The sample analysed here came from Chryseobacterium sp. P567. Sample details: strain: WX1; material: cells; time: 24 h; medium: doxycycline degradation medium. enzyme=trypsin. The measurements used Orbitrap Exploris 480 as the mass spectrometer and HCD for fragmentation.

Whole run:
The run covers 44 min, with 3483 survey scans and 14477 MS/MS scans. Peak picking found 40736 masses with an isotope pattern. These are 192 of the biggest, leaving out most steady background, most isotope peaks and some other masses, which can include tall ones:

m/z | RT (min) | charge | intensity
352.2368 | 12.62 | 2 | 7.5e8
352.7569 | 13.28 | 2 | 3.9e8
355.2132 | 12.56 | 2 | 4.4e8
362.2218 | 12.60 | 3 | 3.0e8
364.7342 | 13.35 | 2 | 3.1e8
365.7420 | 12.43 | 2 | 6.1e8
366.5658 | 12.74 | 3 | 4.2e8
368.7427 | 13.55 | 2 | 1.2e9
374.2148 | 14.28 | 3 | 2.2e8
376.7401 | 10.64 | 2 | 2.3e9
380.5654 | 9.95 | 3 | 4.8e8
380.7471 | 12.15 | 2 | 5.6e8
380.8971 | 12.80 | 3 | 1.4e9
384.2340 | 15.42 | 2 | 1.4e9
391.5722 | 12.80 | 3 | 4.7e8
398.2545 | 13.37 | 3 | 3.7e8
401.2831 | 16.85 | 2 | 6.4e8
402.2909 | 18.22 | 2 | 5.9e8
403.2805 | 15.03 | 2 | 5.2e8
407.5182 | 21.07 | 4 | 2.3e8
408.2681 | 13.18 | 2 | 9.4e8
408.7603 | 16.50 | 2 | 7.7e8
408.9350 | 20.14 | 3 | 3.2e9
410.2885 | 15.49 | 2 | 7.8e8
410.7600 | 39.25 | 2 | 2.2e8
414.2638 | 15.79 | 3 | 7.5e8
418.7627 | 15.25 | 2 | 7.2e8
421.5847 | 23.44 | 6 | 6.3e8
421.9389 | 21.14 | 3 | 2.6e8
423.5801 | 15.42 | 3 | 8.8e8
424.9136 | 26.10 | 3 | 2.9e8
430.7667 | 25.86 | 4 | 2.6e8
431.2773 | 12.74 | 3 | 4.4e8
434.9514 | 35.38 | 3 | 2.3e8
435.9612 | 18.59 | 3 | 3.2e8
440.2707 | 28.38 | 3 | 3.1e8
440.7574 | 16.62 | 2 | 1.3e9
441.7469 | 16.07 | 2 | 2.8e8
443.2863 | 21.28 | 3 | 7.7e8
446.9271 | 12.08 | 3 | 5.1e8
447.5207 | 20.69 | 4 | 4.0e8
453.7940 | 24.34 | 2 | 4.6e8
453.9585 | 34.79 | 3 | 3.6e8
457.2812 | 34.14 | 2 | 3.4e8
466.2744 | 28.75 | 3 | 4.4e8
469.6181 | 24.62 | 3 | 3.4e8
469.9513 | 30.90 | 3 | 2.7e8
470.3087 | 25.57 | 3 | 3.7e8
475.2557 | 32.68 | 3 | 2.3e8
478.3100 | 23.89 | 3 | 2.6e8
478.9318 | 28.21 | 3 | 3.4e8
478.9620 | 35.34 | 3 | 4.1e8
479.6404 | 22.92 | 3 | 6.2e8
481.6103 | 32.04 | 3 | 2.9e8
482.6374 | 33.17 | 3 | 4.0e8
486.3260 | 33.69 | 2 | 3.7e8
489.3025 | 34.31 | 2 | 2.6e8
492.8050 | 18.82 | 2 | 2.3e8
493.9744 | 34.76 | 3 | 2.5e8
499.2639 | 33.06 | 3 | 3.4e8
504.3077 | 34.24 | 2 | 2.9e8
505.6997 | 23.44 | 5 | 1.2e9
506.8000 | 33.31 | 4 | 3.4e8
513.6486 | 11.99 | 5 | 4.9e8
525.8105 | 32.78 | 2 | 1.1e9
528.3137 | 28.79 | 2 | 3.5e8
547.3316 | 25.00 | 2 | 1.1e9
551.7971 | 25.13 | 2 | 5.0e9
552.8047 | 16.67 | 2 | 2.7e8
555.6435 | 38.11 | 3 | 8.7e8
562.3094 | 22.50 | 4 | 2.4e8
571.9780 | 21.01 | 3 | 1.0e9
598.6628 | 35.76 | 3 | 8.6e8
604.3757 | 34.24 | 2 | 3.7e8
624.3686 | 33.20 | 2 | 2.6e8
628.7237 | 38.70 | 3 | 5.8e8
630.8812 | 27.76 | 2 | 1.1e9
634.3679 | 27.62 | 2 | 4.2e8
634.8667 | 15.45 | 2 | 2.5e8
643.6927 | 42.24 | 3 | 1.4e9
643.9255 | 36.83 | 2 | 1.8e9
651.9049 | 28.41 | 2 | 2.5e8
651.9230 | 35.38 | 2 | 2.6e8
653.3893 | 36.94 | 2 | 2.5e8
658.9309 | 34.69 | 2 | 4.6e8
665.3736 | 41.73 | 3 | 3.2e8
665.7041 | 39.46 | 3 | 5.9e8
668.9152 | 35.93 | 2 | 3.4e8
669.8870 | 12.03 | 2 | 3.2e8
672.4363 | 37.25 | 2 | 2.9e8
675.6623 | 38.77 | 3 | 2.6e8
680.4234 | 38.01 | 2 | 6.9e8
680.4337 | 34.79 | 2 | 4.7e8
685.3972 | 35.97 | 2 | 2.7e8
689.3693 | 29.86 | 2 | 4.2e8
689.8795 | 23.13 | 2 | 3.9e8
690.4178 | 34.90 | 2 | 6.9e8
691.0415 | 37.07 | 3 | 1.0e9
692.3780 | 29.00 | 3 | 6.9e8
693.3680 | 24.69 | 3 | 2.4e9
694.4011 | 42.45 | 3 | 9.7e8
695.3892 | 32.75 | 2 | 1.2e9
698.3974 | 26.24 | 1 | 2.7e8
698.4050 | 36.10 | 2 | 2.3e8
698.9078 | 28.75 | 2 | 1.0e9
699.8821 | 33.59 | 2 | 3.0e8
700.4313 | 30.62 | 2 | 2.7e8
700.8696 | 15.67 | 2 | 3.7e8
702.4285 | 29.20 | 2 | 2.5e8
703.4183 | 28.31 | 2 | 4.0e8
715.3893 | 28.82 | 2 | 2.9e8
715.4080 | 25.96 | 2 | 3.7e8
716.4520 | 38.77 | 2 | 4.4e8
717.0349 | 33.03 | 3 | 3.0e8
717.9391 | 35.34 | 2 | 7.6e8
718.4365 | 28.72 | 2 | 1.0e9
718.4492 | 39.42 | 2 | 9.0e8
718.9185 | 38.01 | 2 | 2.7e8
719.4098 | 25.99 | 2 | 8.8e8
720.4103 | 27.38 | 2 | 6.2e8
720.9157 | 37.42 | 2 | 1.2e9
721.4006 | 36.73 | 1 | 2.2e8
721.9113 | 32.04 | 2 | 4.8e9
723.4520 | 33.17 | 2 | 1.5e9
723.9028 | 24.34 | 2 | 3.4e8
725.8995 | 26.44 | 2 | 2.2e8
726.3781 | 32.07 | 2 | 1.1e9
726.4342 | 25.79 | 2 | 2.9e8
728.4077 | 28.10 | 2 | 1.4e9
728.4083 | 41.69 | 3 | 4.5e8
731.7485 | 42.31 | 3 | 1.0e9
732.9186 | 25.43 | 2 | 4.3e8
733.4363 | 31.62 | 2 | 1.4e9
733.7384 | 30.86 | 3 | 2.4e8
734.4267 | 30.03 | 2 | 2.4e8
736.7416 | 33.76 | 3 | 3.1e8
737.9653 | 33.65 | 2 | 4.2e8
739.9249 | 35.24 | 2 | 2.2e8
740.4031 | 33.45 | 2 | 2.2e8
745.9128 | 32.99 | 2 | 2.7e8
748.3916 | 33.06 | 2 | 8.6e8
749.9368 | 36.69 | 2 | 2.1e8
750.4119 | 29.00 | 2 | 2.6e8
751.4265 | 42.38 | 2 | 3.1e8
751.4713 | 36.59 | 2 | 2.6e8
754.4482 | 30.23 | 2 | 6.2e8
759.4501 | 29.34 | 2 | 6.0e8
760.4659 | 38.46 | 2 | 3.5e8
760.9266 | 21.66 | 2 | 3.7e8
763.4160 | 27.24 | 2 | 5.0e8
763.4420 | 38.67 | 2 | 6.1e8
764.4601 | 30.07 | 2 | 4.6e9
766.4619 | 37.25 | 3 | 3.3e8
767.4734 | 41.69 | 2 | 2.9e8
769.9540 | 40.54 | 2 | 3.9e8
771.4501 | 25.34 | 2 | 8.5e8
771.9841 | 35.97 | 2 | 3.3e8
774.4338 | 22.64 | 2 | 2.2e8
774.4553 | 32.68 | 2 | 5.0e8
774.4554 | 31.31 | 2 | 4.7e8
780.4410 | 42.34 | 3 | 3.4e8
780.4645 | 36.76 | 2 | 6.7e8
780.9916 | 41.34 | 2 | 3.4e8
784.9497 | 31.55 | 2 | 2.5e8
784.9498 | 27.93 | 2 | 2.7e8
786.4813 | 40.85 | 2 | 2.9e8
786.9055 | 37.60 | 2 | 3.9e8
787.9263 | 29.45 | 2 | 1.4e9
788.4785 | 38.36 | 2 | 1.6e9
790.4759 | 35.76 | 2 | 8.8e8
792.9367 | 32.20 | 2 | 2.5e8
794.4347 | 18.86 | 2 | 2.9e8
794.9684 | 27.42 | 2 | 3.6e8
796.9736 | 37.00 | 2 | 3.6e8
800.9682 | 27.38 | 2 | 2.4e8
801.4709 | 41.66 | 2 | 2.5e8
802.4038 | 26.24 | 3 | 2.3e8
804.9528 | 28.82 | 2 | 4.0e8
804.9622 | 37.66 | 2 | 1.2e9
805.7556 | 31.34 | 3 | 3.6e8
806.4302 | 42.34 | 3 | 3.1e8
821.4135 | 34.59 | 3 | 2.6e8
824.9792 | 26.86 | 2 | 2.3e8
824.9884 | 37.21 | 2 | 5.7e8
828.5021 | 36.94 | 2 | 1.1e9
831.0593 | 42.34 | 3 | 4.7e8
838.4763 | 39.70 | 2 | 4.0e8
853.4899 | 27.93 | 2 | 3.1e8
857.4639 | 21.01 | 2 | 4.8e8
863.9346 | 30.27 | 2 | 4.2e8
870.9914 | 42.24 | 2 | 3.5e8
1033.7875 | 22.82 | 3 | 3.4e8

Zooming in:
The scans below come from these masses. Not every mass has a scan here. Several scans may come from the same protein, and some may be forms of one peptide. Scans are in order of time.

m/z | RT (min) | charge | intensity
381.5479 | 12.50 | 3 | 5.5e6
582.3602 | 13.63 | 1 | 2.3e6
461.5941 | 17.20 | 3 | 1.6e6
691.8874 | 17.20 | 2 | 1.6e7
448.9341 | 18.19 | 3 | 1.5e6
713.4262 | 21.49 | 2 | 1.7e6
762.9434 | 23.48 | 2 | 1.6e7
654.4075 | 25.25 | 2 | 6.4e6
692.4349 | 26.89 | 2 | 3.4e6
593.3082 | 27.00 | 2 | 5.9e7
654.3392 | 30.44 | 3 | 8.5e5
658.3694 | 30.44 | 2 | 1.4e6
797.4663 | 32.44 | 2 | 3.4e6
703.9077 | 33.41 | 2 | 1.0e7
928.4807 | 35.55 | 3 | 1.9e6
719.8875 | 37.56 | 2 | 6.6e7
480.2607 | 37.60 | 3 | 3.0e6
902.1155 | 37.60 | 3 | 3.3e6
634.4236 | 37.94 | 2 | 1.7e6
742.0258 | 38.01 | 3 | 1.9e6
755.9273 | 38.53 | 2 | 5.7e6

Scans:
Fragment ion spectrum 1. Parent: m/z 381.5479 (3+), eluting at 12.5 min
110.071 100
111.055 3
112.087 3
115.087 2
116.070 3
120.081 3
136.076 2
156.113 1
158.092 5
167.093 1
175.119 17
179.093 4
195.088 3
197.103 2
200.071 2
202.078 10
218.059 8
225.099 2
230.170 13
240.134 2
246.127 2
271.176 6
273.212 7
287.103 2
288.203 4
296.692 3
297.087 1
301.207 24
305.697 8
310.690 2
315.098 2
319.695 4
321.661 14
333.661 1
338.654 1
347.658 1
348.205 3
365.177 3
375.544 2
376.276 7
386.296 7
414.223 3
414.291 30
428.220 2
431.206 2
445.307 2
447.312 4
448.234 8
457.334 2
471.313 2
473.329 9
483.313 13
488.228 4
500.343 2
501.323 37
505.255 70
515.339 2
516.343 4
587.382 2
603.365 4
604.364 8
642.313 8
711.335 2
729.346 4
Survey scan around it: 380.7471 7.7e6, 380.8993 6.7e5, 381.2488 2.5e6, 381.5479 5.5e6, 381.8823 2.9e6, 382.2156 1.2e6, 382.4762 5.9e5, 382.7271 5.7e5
Matches:
1. [+229.1629]-ALSHGC[+57.0215]IR (99%)
Fragment matches: 110.071 (H immonium), 112.087 (R-NH3 immonium), 158.092 (y1-NH3), 167.093 (internal-HG-CO), 175.119 (y1), 195.088 (internal-HG), 197.103 (internal-SH-CO), 218.059 (internal-GC[+57.0215]), 225.099 (internal-SH), 230.170 (whole tag), 271.176 (y2-NH3), 273.212 (a1), 288.203 (y2), 301.207 (b1), 310.690 (b4-H2O^2), 319.695 (b4^2), 321.661 (y5^2), 348.205 (b5^2), 365.177 (y6^2), 375.544 (precursor-H2O^3), 386.296 (a2), 414.291 (b2), 428.220 (b6^2), 431.206 (y3-NH3), 448.234 (y3), 473.329 (a3), 483.313 (b3-H2O), 488.228 (y4-NH3), 501.323 (b3), 505.255 (y4), 642.313 (y5), 711.335 (y6-H2O), 729.346 (y6)

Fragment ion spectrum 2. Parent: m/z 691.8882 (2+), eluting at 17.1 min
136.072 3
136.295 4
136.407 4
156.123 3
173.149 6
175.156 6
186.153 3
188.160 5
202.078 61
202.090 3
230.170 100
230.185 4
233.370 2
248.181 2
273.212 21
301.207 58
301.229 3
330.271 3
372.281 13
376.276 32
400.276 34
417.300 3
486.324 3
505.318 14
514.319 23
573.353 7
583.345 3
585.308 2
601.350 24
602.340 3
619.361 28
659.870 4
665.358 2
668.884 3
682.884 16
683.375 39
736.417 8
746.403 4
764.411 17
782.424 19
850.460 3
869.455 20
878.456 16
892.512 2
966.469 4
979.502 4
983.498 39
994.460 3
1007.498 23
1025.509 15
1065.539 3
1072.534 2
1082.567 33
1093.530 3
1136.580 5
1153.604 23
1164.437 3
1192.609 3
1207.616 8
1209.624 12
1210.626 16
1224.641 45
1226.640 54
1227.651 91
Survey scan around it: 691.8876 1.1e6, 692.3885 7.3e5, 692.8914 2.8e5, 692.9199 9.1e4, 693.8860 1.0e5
Matches:
1. [+229.1629]-AVNSYNEK[+229.1629] (99%)
Fragment matches: 230.170 (whole tag), 273.212 (a1), 301.207 (b1), 372.281 (a2), 376.276 (y1), 400.276 (b2), 486.324 (a3), 505.318 (y2), 514.319 (b3), 573.353 (a4), 583.345 (b4-H2O), 601.350 (b4), 602.340 (y3-NH3), 619.361 (y3), 682.884 (precursor-H2O^2), 683.375 (precursor-NH3^2), 736.417 (a5), 746.403 (b5-H2O), 764.411 (b5), 782.424 (y4), 850.460 (a6), 869.455 (y5), 878.456 (b6), 966.469 (y6-NH3), 979.502 (a7), 983.498 (y6), 1007.498 (b7), 1065.539 (y7-NH3), 1082.567 (y7)

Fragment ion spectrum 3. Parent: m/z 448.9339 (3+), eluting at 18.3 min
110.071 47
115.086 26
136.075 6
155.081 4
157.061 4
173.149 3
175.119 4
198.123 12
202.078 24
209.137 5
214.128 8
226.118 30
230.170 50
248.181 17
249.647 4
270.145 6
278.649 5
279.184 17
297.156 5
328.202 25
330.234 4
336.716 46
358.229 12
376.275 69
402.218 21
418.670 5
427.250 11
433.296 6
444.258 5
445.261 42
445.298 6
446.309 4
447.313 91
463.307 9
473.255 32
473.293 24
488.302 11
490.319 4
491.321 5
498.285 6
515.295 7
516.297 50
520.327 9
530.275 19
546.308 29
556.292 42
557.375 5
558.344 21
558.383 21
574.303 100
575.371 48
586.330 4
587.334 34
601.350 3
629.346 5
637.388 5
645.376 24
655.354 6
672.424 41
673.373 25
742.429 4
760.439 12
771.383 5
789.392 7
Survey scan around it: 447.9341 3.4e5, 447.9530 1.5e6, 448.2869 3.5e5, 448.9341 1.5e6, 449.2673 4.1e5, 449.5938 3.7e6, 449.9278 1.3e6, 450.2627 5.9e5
Matches:
1. [+229.1629]-GDATVPQAK[+229.1629] (98%)
Fragment matches: 198.123 (internal-PQ-CO), 226.118 (internal-PQ), 230.170 (whole tag), 297.156 (internal-PQA), 328.202 (y4-NH3^2), 336.716 (y4^2), 376.275 (y1), 402.218 (b2), 445.261 (a3), 447.313 (y2), 473.255 (b3), 546.308 (a4), 556.292 (b4-H2O), 558.344 (y3-NH3), 574.303 (b4), 575.371 (y3), 645.376 (a5), 672.424 (y4), 673.373 (b5)

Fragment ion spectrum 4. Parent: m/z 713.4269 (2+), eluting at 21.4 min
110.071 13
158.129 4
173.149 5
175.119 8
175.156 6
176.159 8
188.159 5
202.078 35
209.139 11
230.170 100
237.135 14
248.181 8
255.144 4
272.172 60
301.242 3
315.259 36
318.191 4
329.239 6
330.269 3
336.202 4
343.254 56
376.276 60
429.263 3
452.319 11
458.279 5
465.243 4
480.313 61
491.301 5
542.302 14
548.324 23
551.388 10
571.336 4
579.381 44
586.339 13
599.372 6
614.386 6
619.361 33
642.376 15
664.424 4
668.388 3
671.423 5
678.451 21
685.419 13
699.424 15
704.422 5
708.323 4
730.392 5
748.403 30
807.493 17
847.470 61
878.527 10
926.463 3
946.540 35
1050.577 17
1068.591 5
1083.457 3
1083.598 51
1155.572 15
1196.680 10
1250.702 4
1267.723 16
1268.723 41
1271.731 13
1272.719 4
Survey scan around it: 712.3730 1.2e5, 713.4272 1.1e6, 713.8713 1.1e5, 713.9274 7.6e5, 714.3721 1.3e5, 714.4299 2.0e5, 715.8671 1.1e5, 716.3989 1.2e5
Matches:
1. [+229.1629]-IHVVEAGDK[+229.1629] (99%)
Fragment matches: 110.071 (H immonium), 209.139 (internal-HV-CO), 230.170 (whole tag), 237.135 (internal-HV), 315.259 (a1), 336.202 (internal-HVV), 343.254 (b1), 376.276 (y1), 452.319 (a2), 465.243 (internal-HVVE), 480.313 (b2), 491.301 (y2), 542.302 (y8^2), 548.324 (y3), 551.388 (a3), 579.381 (b3), 619.361 (y4), 678.451 (b4), 704.422 (precursor-H2O^2), 730.392 (y5-H2O), 748.403 (y5), 807.493 (b5), 847.470 (y6), 878.527 (b6), 946.540 (y7), 1050.577 (b8), 1083.598 (y8)

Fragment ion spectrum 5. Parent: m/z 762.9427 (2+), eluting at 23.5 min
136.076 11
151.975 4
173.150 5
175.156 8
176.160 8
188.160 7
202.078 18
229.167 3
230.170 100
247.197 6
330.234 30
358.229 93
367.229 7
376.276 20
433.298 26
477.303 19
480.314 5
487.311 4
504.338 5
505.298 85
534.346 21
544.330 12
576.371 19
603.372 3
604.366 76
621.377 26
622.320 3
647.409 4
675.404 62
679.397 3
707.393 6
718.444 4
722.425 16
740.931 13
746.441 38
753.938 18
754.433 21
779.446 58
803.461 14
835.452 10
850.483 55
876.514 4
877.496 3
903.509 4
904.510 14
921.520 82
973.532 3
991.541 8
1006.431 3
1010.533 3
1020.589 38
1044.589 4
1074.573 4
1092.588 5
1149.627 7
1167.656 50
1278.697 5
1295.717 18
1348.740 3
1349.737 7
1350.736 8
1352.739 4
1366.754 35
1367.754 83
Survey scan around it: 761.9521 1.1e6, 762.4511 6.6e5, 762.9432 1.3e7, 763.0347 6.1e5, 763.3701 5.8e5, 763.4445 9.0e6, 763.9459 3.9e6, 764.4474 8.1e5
Matches:
1. [+229.1629]-QFVAAGTSTGK[+229.1629] (99%)
Fragment matches: 230.170 (whole tag), 330.234 (a1), 358.229 (b1), 376.276 (y1), 433.298 (y2), 477.303 (a2), 505.298 (b2), 534.346 (y3), 576.371 (a3), 603.372 (y4-H2O), 604.366 (b3), 621.377 (y4), 647.409 (a4), 675.404 (b4), 718.444 (a5), 722.425 (y5), 746.441 (b5), 753.938 (precursor-H2O^2), 754.433 (precursor-NH3^2), 779.446 (y6), 803.461 (b6), 850.483 (y7), 876.514 (a7), 903.509 (y8-H2O), 904.510 (b7), 921.520 (y8), 973.532 (b8-H2O), 991.541 (b8), 1020.589 (y9), 1074.573 (b9-H2O), 1092.588 (b9), 1167.656 (y10)

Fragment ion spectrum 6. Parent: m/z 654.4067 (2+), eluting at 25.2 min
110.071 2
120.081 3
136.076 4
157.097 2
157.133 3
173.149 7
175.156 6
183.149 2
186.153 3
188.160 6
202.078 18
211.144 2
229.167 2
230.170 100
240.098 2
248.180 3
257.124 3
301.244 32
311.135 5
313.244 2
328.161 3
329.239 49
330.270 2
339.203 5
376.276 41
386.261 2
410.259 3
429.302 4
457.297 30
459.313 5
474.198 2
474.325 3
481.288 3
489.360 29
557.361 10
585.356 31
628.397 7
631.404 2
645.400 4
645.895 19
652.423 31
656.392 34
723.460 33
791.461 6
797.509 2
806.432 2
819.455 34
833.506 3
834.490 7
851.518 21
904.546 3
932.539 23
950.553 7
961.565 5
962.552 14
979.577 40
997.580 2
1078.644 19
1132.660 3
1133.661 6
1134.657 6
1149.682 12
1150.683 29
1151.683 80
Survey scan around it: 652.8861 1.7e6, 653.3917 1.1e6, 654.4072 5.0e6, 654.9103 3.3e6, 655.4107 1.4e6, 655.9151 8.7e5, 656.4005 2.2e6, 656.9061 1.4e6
Matches:
1. [+229.1629]-VQQAYLK[+229.1629] (99%)
Fragment matches: 136.076 (Y immonium), 230.170 (whole tag), 257.124 (internal-QQ), 301.244 (a1), 328.161 (internal-QQA), 329.239 (b1), 376.276 (y1), 429.302 (a2), 457.297 (b2), 489.360 (y2), 557.361 (a3), 585.356 (b3), 628.397 (a4), 645.400 (precursor-H2O^2), 645.895 (precursor-NH3^2), 652.423 (y3), 656.392 (b4), 723.460 (y4), 791.461 (a5), 819.455 (b5), 834.490 (y5-NH3), 851.518 (y5), 904.546 (a6), 932.539 (b6), 962.552 (y6-NH3), 979.577 (y6)

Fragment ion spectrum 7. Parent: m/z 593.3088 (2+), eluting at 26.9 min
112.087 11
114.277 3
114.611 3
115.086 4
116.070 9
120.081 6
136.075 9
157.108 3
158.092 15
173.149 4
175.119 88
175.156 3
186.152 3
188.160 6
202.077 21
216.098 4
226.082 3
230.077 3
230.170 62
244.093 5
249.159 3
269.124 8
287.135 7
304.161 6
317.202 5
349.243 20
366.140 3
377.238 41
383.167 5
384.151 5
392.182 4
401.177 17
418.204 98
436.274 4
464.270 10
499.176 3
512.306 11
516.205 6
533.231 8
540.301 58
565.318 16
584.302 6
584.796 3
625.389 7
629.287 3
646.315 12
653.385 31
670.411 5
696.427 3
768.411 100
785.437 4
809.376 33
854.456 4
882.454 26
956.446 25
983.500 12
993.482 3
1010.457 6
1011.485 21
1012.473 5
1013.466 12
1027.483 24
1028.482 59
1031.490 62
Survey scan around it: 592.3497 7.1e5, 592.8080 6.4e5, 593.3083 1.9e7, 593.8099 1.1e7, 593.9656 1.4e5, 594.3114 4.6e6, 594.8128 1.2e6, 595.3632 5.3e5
Matches:
1. [+229.1629]-FYLDNER (60%)
2. [+229.1629]-FYIDNER (35%)
The I/L forms fit the peaks equally well.
Fragment matches (top candidate): 112.087 (R-NH3 immonium), 120.081 (F immonium), 136.075 (Y immonium), 157.108 (y1-H2O), 158.092 (y1-NH3), 175.119 (y1), 216.098 (internal-NE-CO), 226.082 (internal-NE-H2O), 230.077 (internal-DN), 230.170 (whole tag), 244.093 (internal-NE), 287.135 (y2-NH3), 304.161 (y2), 349.243 (a1), 377.238 (b1), 392.182 (internal-YLD), 401.177 (y3-NH3), 418.204 (y3), 512.306 (a2), 516.205 (y4-NH3), 533.231 (y4), 540.301 (b2), 584.302 (precursor-H2O^2), 584.796 (precursor-NH3^2), 625.389 (a3), 629.287 (y5-NH3), 646.315 (y5), 653.385 (b3), 768.411 (b4), 809.376 (y6), 854.456 (a5), 882.454 (b5), 993.482 (b6-H2O)

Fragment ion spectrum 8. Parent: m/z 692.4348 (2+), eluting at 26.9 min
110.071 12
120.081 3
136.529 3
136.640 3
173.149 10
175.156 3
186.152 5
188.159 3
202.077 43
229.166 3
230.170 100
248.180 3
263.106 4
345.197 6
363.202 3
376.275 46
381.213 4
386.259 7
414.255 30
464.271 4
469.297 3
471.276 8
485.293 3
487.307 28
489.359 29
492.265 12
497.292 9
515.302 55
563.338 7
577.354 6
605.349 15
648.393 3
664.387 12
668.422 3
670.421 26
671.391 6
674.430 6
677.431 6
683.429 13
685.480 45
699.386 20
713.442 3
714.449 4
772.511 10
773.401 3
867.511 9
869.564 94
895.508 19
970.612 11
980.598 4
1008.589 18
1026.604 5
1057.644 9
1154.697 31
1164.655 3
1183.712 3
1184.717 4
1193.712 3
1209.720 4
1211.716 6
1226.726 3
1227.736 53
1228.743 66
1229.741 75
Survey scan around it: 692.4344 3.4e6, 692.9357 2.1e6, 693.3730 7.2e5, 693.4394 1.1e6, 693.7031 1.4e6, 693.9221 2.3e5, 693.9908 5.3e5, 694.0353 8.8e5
Matches:
1. [+229.1629]-PSTPSPVLK[+229.1629] (99%)
Fragment matches: 230.170 (whole tag), 376.275 (y1), 381.213 (internal-PSPV), 386.259 (a2), 414.255 (b2), 487.307 (a3), 489.359 (y2), 497.292 (b3-H2O), 515.302 (b3), 671.391 (a5), 683.429 (precursor-H2O^2), 685.480 (y4), 699.386 (b5), 772.511 (y5), 867.511 (a7), 869.564 (y6), 895.508 (b7), 970.612 (y7), 980.598 (a8), 1008.589 (b8), 1057.644 (y8)

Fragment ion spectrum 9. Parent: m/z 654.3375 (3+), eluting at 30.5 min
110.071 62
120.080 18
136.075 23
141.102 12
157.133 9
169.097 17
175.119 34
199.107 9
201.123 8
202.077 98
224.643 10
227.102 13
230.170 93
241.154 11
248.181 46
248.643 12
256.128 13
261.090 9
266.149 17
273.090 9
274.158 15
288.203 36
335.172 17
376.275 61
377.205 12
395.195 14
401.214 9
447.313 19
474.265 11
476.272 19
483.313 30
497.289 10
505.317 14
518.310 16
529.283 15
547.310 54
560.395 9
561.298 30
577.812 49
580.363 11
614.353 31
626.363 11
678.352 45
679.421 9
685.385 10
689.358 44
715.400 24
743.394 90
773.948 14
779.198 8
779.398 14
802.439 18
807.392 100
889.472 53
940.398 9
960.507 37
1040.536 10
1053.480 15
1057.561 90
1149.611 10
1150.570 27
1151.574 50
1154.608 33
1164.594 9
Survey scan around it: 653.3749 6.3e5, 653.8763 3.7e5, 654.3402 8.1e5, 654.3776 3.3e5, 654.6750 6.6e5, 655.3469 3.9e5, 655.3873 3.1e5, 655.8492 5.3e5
Matches:
1. [+229.1629]-M[+15.9949]VAMEPPASLQSGEIR (99%)
Fragment matches: 175.119 (y1), 230.170 (whole tag), 256.128 (internal-PAS), 266.149 (internal-PPA), 288.203 (y2), 377.205 (b1), 395.195 (internal-EPPA), 474.265 (y4), 476.272 (b2), 483.313 (b3-CH4SO), 529.283 (y10^2), 547.310 (b3), 561.298 (y5), 577.812 (y11^2), 614.353 (b4-CH4SO), 678.352 (b4), 689.358 (y6), 743.394 (b5-CH4SO), 779.398 (a5), 802.439 (y7), 807.392 (b5), 889.472 (y8), 960.507 (y9), 1040.536 (y10-NH3), 1057.561 (y10), 1154.608 (y11)

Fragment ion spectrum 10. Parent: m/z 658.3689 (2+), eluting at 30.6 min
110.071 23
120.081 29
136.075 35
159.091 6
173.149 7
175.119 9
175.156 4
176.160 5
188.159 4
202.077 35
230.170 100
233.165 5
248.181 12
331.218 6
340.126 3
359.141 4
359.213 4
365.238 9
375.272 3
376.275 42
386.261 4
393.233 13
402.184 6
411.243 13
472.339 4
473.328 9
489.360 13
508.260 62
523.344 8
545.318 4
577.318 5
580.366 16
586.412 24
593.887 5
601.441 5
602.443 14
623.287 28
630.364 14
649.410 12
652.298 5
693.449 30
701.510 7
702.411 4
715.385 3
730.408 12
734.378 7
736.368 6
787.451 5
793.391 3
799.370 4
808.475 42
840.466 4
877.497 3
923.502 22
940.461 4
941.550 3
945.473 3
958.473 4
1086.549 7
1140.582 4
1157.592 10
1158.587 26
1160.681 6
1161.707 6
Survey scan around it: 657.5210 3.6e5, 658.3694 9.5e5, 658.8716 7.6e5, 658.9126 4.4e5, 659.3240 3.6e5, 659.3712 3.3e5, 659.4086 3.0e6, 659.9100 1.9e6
Matches:
1. [+229.1629]-YN[+0.9840]DIGFK[+229.1629] (99%)
Fragment matches: 120.081 (F immonium), 136.075 (Y immonium), 230.170 (whole tag), 365.238 (a1), 376.275 (y1), 393.233 (b1), 508.260 (b2), 523.344 (y2), 580.366 (y3), 623.287 (b3), 693.449 (y4), 736.368 (b4), 793.391 (b5), 808.475 (y5), 923.502 (y6), 940.461 (b6)

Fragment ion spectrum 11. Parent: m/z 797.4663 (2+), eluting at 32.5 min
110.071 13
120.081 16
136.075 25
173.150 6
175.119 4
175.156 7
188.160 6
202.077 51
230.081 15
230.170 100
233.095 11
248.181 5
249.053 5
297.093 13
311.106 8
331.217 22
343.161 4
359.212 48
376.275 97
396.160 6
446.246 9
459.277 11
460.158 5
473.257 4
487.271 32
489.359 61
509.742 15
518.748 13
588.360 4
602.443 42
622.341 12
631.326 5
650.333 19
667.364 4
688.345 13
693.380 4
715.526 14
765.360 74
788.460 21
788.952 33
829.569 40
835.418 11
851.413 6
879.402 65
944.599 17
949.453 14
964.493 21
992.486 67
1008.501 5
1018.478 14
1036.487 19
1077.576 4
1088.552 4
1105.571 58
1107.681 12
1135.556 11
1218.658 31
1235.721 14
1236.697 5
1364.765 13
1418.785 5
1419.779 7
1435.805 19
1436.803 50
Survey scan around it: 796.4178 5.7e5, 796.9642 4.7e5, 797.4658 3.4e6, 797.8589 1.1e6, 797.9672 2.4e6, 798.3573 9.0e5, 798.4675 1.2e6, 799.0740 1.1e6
Matches:
1. [+229.1629]-EQYDNIIIK[+229.1629] (99%)
Fragment matches: 136.075 (Y immonium), 230.170 (whole tag), 331.217 (a1), 343.161 (internal-DNI), 359.212 (b1), 376.275 (y1), 459.277 (a2), 487.271 (b2), 489.359 (y2), 602.443 (y3), 622.341 (a3), 650.333 (b3), 715.526 (y4), 765.360 (b4), 788.460 (precursor-H2O^2), 788.952 (precursor-NH3^2), 829.569 (y5), 851.413 (a5), 879.402 (b5), 944.599 (y6), 964.493 (a6), 992.486 (b6), 1077.576 (a7), 1088.552 (b7-NH3), 1105.571 (b7), 1218.658 (b8), 1235.721 (y8)

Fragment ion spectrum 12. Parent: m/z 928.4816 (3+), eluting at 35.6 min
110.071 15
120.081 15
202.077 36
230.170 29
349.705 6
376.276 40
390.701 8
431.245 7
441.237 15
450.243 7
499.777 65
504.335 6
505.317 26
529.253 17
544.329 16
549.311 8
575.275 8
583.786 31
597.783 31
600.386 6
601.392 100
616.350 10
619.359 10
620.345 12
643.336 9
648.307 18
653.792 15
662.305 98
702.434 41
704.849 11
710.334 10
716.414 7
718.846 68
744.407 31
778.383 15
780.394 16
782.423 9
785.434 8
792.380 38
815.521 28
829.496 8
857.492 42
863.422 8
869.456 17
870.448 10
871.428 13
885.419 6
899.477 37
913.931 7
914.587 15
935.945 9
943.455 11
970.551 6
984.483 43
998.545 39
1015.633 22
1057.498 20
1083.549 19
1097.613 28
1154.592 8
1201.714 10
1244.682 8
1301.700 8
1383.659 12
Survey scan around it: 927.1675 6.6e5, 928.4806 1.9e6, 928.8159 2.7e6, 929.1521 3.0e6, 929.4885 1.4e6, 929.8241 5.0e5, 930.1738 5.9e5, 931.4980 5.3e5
Against scan 2, this peptide measures about 1400.66 Da heavier. Recurring here: that scan's y1, y2, y3, y4 and y5.
Matches:
1. [+229.1629]-SNLGPSNVVFGVGGN[+0.9840]AVN[+0.9840]SYNEK[+229.1629] (90%)
Fragment matches: 120.081 (F immonium), 230.170 (whole tag), 376.276 (y1), 431.245 (b2), 505.317 (y2), 544.329 (b3), 619.359 (y3), 782.423 (y4), 785.434 (b6), 869.456 (y5), 899.477 (b7), 970.551 (a8), 984.483 (y6), 998.545 (b8), 1083.549 (y7), 1097.613 (b9), 1154.592 (y8), 1244.682 (b10), 1301.700 (b11), 1383.659 (y11)

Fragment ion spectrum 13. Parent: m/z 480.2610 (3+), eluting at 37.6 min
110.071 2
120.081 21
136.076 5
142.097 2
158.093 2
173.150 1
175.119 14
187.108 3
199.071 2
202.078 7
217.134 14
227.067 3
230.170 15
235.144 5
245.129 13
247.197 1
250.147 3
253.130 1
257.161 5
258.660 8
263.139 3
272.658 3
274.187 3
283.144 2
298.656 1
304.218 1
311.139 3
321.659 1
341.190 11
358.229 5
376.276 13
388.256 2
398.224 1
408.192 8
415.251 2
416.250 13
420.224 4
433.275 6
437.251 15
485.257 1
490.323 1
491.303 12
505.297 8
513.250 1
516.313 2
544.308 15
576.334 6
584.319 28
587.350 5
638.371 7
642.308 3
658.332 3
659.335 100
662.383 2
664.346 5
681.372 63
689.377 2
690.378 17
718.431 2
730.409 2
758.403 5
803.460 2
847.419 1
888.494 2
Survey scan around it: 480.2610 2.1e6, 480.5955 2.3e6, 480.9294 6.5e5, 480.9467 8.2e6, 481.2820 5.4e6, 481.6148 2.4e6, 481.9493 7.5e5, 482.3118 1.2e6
Matches:
1. [+229.1629]-WQDVPFYVR (99%)
Fragment matches: 120.081 (F immonium), 136.076 (Y immonium), 158.093 (y1-NH3), 175.119 (y1), 217.134 (internal-PF-CO), 230.170 (whole tag), 235.144 (internal-YV-CO), 245.129 (internal-PF), 257.161 (y2-NH3), 263.139 (internal-YV), 274.187 (y2), 283.144 (internal-FY-CO), 311.139 (internal-FY), 341.190 (y5^2), 388.256 (a1), 408.192 (internal-PFY), 416.250 (b1), 420.224 (y3-NH3), 437.251 (y3), 516.313 (a2), 544.308 (b2), 584.319 (y4), 642.308 (b3-NH3), 659.335 (b3), 664.346 (y5-NH3), 681.372 (y5), 730.409 (a4), 758.403 (b4)

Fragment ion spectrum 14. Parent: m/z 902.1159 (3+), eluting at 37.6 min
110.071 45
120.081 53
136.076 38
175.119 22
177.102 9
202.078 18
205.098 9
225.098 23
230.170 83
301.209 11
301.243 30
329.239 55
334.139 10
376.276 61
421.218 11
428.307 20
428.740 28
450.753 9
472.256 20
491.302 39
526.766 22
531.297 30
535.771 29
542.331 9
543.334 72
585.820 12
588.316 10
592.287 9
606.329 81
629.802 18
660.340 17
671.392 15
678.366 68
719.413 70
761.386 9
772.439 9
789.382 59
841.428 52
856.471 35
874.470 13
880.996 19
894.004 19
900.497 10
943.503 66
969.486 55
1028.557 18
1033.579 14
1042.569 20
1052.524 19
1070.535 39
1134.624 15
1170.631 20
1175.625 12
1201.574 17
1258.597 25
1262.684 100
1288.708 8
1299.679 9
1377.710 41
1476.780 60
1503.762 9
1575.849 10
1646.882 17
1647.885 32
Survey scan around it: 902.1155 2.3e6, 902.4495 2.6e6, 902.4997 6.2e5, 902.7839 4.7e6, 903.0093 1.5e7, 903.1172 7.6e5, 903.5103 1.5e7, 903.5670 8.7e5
Matches:
1. [+229.1629]-ATEFYQTMGFEGAVSHIDDK[+229.1629] (99%)
Fragment matches: 110.071 (H immonium), 120.081 (F immonium), 136.076 (Y immonium), 177.102 (internal-GF-CO), 205.098 (internal-GF), 225.098 (internal-SH), 230.170 (whole tag), 301.209 (b1), 334.139 (internal-GFE), 376.276 (y1), 428.740 (y5^2), 472.256 (y6^2), 491.302 (y2), 531.297 (b3), 585.820 (y9^2), 588.316 (y3-H2O), 606.329 (y3), 678.366 (b4), 719.413 (y4), 841.428 (b5), 856.471 (y5), 943.503 (y6), 969.486 (b6), 1042.569 (y7), 1052.524 (b7-H2O), 1070.535 (b7), 1170.631 (y9), 1201.574 (b8), 1258.597 (b9), 1299.679 (y10), 1503.762 (y12)

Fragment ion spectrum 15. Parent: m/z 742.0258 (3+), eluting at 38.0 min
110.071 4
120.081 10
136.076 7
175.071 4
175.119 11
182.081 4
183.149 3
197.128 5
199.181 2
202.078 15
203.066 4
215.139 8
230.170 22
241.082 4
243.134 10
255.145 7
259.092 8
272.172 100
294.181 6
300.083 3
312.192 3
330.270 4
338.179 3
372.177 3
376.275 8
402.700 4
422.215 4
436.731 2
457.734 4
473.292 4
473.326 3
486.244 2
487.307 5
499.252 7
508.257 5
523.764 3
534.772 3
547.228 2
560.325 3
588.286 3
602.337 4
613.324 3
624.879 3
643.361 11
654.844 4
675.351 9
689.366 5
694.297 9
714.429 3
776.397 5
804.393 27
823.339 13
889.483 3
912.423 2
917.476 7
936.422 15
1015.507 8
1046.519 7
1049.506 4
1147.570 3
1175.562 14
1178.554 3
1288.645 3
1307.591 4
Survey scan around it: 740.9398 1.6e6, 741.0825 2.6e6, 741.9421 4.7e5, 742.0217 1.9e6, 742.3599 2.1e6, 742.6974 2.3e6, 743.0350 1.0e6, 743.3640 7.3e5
Matches:
1. DSDK[+229.1629]EIEEIIEFC[+57.0215]DPR (99%)
Fragment matches: 120.081 (F immonium), 175.071 (a2), 175.119 (y1), 203.066 (b2), 215.139 (internal-EI-CO), 230.170 (whole tag), 241.082 (internal-EE-H2O), 243.134 (internal-EI), 255.145 (y2-NH3), 259.092 (internal-EE), 272.172 (y2), 300.083 (b3-H2O), 338.179 (b4^2), 372.177 (internal-EIE), 402.700 (b5^2), 473.292 (internal-DK[+229.1629]), 487.307 (internal-K[+229.1629]E), 523.764 (b7^2), 547.228 (y4), 560.325 (internal-SDK[+229.1629]), 588.286 (b8^2), 602.337 (internal-DK[+229.1629]E), 675.351 (b4), 689.366 (internal-SDK[+229.1629]E), 694.297 (y5), 776.397 (a5), 804.393 (b5), 823.339 (y6), 889.483 (a6), 917.476 (b6), 936.422 (y7), 1046.519 (b7), 1049.506 (y8), 1147.570 (a8), 1175.562 (b8), 1178.554 (y9), 1288.645 (b9), 1307.591 (y10)

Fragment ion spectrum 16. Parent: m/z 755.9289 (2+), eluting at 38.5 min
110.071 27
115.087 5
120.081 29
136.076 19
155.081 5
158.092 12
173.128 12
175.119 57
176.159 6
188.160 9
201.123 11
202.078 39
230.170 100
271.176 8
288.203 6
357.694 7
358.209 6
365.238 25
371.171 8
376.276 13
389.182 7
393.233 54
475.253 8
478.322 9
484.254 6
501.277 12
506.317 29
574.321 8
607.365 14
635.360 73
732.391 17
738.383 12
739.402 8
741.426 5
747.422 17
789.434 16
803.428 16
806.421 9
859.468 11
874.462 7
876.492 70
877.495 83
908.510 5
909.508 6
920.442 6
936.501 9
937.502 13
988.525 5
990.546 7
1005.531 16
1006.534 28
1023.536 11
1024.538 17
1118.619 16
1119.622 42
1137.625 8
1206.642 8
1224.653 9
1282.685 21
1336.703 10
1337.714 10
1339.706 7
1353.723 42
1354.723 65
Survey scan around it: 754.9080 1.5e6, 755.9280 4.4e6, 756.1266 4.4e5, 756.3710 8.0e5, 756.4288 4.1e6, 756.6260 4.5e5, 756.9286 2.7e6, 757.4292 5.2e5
Matches:
1. [+229.1629]-YLEPGFSLSLR (99%)
Fragment matches: 120.081 (F immonium), 136.076 (Y immonium), 155.081 (internal-PG), 158.092 (y1-NH3), 173.128 (internal-SL-CO), 175.119 (y1), 201.123 (internal-SL), 230.170 (whole tag), 271.176 (y2-NH3), 288.203 (y2), 358.209 (y3-NH3), 365.238 (a1), 389.182 (internal-PGFS), 393.233 (b1), 478.322 (a2), 506.317 (b2), 607.365 (a3), 635.360 (b3), 789.434 (b5), 859.468 (y8-NH3), 876.492 (y8), 908.510 (a6), 909.508 (a6+i), 936.501 (b6), 1005.531 (y9), 1023.536 (b7), 1118.619 (y10)

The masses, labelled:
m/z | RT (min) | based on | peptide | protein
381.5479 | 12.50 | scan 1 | [+229.1629]-ALSHGC[+57.0215]IR | L,D-transpeptidase (A0A411DU91)
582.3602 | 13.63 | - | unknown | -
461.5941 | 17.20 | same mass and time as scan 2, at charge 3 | [+229.1629]-AVNSYNEK[+229.1629] | T9SS type A sorting domain-containing protein (A0A411DSN7)
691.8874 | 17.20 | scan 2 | [+229.1629]-AVNSYNEK[+229.1629] | T9SS type A sorting domain-containing protein (A0A411DSN7)
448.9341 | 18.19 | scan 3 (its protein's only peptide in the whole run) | [+229.1629]-GDATVPQAK[+229.1629] | Appr-1-p processing protein (A0A411DS63) (rests on one peptide)
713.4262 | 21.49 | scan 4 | [+229.1629]-IHVVEAGDK[+229.1629] | Uncharacterized protein (A0A411DK34)
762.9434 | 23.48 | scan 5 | [+229.1629]-QFVAAGTSTGK[+229.1629] | Uncharacterized protein (A0A411DK34)
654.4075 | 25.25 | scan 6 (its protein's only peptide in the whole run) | [+229.1629]-VQQAYLK[+229.1629] | ilvE (rests on one peptide)
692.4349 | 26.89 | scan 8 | [+229.1629]-PSTPSPVLK[+229.1629] | L,D-transpeptidase (A0A411DU91)
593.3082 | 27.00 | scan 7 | [+229.1629]-FYLDNER (I or L uncertain) | zwf
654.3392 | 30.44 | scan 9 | [+229.1629]-M[+15.9949]VAMEPPASLQSGEIR | zwf
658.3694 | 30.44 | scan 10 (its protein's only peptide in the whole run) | [+229.1629]-YN[+0.9840]DIGFK[+229.1629] | Nitroreductase (A0A411DJU4) (rests on one peptide)
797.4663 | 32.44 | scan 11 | [+229.1629]-EQYDNIIIK[+229.1629] | Efflux RND transporter permease subunit (A0A411DTR5)
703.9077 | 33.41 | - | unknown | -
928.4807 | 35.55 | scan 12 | [+229.1629]-SNLGPSNVVFGVGGN[+0.9840]AVN[+0.9840]SYNEK[+229.1629] | T9SS type A sorting domain-containing protein (A0A411DSN7)
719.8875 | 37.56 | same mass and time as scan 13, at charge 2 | [+229.1629]-WQDVPFYVR | zwf
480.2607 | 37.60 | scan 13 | [+229.1629]-WQDVPFYVR | zwf
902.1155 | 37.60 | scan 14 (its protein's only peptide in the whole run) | [+229.1629]-ATEFYQTMGFEGAVSHIDDK[+229.1629] | DUF1543 domain-containing protein (A0AAD0Z0G7) (rests on one peptide)
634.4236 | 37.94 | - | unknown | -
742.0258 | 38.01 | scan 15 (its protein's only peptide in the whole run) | DSDK[+229.1629]EIEEIIEFC[+57.0215]DPR | Ferric uptake regulation protein (A0A4U8VKR4) (rests on one peptide)
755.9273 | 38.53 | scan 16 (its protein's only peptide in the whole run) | [+229.1629]-YLEPGFSLSLR | Cupin-like domain-containing protein (A0A411DRY3) (rests on one peptide)

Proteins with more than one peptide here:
- Scans 1 and 8: 2 peptides of L,D-transpeptidase (EU348_21835, A0A411DU91, Chryseobacterium indologenes). These scans cover residues 266-274 and 382-389 of its 466 residues.
- Scans 2 and 12: 2 peptides of T9SS type A sorting domain-containing protein (EU348_20210, A0A411DSN7, Chryseobacterium indologenes). These scans cover residues 234-256 of its 657 residues.
- Scans 4 and 5: 2 peptides of Uncharacterized protein (EU348_05815, A0A411DK34, Chryseobacterium indologenes). These scans cover residues 371-381 and 383-391 of its 473 residues.
- Scans 7, 9 and 13: 3 peptides of Glucose-6-phosphate 1-dehydrogenase (zwf, A0A411DHJ7, Chryseobacterium indologenes). These scans cover residues 254-269 and 329-344 of its 493 residues.